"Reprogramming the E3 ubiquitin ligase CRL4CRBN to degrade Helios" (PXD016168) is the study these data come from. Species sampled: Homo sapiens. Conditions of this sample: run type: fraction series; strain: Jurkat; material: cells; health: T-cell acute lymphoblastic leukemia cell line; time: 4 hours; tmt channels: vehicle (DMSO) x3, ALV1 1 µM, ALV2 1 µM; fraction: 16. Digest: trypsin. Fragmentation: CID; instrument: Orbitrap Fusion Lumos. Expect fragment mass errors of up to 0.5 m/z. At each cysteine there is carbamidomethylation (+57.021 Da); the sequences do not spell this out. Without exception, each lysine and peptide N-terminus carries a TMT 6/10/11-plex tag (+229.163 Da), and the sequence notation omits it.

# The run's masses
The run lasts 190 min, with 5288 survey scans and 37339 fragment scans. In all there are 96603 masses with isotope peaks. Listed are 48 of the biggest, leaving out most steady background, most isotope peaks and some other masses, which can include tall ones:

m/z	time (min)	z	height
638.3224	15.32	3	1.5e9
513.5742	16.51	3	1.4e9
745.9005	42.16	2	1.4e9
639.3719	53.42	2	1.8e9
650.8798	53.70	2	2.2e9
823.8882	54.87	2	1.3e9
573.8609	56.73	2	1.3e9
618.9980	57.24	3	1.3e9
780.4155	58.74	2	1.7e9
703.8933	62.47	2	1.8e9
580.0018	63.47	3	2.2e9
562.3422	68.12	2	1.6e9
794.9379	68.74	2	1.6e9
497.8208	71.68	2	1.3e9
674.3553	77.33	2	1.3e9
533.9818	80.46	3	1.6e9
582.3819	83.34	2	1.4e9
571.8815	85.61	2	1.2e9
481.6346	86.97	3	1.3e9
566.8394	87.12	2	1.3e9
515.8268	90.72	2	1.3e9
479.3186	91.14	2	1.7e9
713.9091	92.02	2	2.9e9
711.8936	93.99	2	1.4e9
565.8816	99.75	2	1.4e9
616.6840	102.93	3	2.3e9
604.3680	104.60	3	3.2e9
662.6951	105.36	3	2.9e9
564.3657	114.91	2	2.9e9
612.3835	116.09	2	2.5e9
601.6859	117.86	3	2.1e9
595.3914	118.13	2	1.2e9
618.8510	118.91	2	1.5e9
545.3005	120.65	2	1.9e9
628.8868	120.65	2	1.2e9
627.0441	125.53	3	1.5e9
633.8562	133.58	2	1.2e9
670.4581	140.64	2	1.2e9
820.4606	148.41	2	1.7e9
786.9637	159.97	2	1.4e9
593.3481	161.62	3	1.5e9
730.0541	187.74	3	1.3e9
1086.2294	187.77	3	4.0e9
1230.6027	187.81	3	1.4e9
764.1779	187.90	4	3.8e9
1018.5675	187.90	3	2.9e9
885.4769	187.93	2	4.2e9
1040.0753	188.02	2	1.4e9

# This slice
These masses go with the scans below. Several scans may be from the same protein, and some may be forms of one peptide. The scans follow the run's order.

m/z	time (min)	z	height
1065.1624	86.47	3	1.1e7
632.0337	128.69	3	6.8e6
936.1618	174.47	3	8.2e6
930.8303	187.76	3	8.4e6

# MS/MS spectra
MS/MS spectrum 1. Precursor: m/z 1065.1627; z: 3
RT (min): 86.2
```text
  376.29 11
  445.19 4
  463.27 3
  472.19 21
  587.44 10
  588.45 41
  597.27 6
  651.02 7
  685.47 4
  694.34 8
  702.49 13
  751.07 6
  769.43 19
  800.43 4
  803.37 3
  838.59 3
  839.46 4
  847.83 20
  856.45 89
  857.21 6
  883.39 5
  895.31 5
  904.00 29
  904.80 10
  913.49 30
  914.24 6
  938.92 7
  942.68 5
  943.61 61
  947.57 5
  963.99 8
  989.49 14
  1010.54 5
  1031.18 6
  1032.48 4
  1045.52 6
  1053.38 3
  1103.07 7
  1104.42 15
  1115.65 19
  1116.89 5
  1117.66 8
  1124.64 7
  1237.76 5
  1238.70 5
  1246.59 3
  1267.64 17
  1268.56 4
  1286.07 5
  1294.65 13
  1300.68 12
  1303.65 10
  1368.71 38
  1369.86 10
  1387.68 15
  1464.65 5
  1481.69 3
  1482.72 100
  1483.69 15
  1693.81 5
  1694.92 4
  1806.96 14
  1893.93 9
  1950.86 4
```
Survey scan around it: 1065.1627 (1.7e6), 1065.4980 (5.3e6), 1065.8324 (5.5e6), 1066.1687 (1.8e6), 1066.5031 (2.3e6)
Interpretation: NDQDTWDYTNPNLSGQGDPGSNPN(+0.98)K [probable]
From: Heterogeneous nuclear ribonucleoprotein L (HNRNPL, P14866)
Peak annotations: 376.29: y1, 587.44: b3, 588.45: y3, 651.02: y11++, 694.34: y12++, 702.49: y4, 751.07: y13++, 803.37: b5, 838.59: b12-H2O++, 847.83: b12++ or y15-H2O++, 856.45: y15++, 904.00: b13++, 913.49: y16++, 943.61: y7, 947.57: b14++, 963.99: y17++, 989.49: b6, 1031.18: b16-H2O++, 1045.52: y18++, 1103.07: y19++, 1104.42: b7, 1115.65: y9, 1267.64: b8, 1268.56: b8 isotope, 1294.65: b22-H2O++, 1300.68: y11, 1303.65: b22++, 1368.71: b9, 1369.86: b9 isotope, 1387.68: y12, 1464.65: b10-H2O, 1482.72: b10, 1483.69: b10 isotope, 1693.81: b12, 1806.96: b13, 1893.93: b14, 1950.86: b15

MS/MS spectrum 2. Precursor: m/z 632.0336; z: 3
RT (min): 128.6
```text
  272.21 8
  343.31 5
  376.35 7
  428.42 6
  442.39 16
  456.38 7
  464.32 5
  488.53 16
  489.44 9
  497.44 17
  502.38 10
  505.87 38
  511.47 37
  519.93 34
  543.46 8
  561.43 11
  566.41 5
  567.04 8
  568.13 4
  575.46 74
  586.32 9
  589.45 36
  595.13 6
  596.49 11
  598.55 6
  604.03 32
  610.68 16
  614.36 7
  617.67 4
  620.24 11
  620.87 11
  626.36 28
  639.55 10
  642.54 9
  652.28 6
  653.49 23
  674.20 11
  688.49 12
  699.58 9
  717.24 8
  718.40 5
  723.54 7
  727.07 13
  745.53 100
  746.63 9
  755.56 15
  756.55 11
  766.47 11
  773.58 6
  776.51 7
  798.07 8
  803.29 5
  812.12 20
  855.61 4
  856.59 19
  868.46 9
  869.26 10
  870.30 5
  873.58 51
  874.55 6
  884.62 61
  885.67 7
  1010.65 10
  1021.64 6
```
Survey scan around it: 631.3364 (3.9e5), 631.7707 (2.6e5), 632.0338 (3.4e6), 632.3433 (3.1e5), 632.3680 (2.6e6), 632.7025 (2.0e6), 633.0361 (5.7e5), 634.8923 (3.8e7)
Interpretation: LISVGGQHQGVFGLPR [confident]
From: Palmitoyl-protein thioesterase 1 (PPT1, P50897)
Peak annotations: 272.21: y2, 343.31: b1, 428.42: a2, 442.39: y4, 456.38: b2, 502.38: b8-H2O++, 505.87: y9++, 511.47: b8++, 543.46: b3, 566.41: b9-H2O++, 575.46: b9++, 589.45: y5, 598.55: y11++, 604.03: b10++, 626.36: p-H2O+++, 642.54: b4, 653.49: b11++, 688.49: y6, 699.58: b5, 727.07: b12++, 745.53: y7, 746.63: y7 isotope, 755.56: b13++, 776.51: y15++, 812.12: b14++, 856.59: a7 or y8-NH3, 873.58: y8, 874.55: y8 isotope, 884.62: b7, 885.67: b7 isotope, 1010.65: y9, 1021.64: b8

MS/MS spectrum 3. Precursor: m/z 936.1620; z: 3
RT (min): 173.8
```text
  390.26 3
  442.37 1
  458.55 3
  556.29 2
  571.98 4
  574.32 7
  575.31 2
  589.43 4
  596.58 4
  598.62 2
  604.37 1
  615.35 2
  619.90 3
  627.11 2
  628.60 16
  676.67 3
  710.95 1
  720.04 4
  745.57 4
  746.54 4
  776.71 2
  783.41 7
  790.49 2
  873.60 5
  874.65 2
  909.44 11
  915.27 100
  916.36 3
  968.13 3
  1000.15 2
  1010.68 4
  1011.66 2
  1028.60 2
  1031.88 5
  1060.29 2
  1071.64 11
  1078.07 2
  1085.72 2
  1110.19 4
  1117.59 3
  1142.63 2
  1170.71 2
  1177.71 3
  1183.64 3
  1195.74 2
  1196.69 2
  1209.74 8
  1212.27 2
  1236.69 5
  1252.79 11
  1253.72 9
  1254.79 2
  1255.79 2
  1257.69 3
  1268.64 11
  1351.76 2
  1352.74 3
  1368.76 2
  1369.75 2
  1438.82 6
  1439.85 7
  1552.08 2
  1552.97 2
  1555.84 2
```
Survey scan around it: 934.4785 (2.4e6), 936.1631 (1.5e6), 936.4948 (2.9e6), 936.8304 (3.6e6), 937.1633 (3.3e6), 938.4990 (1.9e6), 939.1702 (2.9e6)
Relative to scan 2, this peptide measures about 912.39 Da heavier. The peaks in common include scan 2's y4, y5, y7, y8 and y9. Moved by the same mass, divided by the ion's charge: scan 2's b2 to 1368.76 (b10 here), b14++ to 1268.64 (b22++ here).
Interpretation: CPSPPM(+15.99)INLISVGGQHQGVFGLPR [confident]
From: Palmitoyl-protein thioesterase 1 (PPT1, P50897)
Peak annotations: 390.26: b1, 442.37: y4, 574.32: b3, 575.31: b3 isotope, 589.43: y5, 627.11: y12++, 628.60: b9++, 676.67: y13++, 720.04: y14++, 745.57: y7, 873.60: y8, 874.65: y8 isotope, 915.27: b6, 916.36: b6 isotope, 1010.68: y9, 1011.66: y9 isotope, 1028.60: b7, 1142.63: b8, 1177.71: y11-H2O, 1195.74: y11, 1196.69: y11 isotope, 1252.79: y12, 1253.72: y12 isotope, 1268.64: b22++, 1351.76: y13, 1368.76: b10, 1369.75: b10 isotope

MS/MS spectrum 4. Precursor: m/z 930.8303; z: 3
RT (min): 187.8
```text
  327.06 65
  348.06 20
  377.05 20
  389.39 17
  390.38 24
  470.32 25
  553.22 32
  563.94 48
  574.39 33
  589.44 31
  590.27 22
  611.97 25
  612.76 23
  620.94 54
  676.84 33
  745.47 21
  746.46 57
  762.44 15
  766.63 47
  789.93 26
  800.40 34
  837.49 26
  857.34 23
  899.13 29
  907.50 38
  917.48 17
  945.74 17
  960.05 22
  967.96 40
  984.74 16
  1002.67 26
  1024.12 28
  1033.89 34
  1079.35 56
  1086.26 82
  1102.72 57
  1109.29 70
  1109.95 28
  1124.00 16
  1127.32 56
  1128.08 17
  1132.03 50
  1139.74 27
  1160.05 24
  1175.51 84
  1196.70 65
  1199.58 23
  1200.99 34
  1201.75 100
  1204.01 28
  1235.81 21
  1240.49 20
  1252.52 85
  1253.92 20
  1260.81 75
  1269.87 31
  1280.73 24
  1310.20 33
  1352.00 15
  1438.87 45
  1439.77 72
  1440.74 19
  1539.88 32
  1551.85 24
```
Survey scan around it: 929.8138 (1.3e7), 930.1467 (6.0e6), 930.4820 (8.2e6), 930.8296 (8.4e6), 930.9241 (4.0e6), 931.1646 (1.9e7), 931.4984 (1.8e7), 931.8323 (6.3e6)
Against scan 3, the neutral mass is about 16.00 Da lighter. Shared peaks include that scan's b1, b3, y5, y7, y12 and y13++.
Interpretation: CPSPPMINLISVGGQHQGVFGLPR [probable]
From: Palmitoyl-protein thioesterase 1 (PPT1, P50897)
Peak annotations: 390.38: b1, 574.39: b3, 589.44: y5, 676.84: y13++, 745.47: y7, 1109.29: y21++, 1175.51: b20++, 1200.99: y23++, 1204.01: b21++, 1252.52: y12, 1438.87: y14, 1439.77: b11, 1440.74: b11 isotope, 1551.85: y15

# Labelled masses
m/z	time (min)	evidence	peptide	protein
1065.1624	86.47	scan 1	NDQDTWDYTNPNLSGQGDPGSNPN(+0.98)K	HNRNPL
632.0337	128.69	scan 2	LISVGGQHQGVFGLPR	PPT1
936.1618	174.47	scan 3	CPSPPM(+15.99)INLISVGGQHQGVFGLPR	PPT1
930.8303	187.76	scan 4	CPSPPMINLISVGGQHQGVFGLPR	PPT1

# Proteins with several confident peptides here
- Scans 2, 3 and 4: 2 peptides of Palmitoyl-protein thioesterase 1 (PPT1, P50897). These scans cover residues 128-151 of its 306 residues.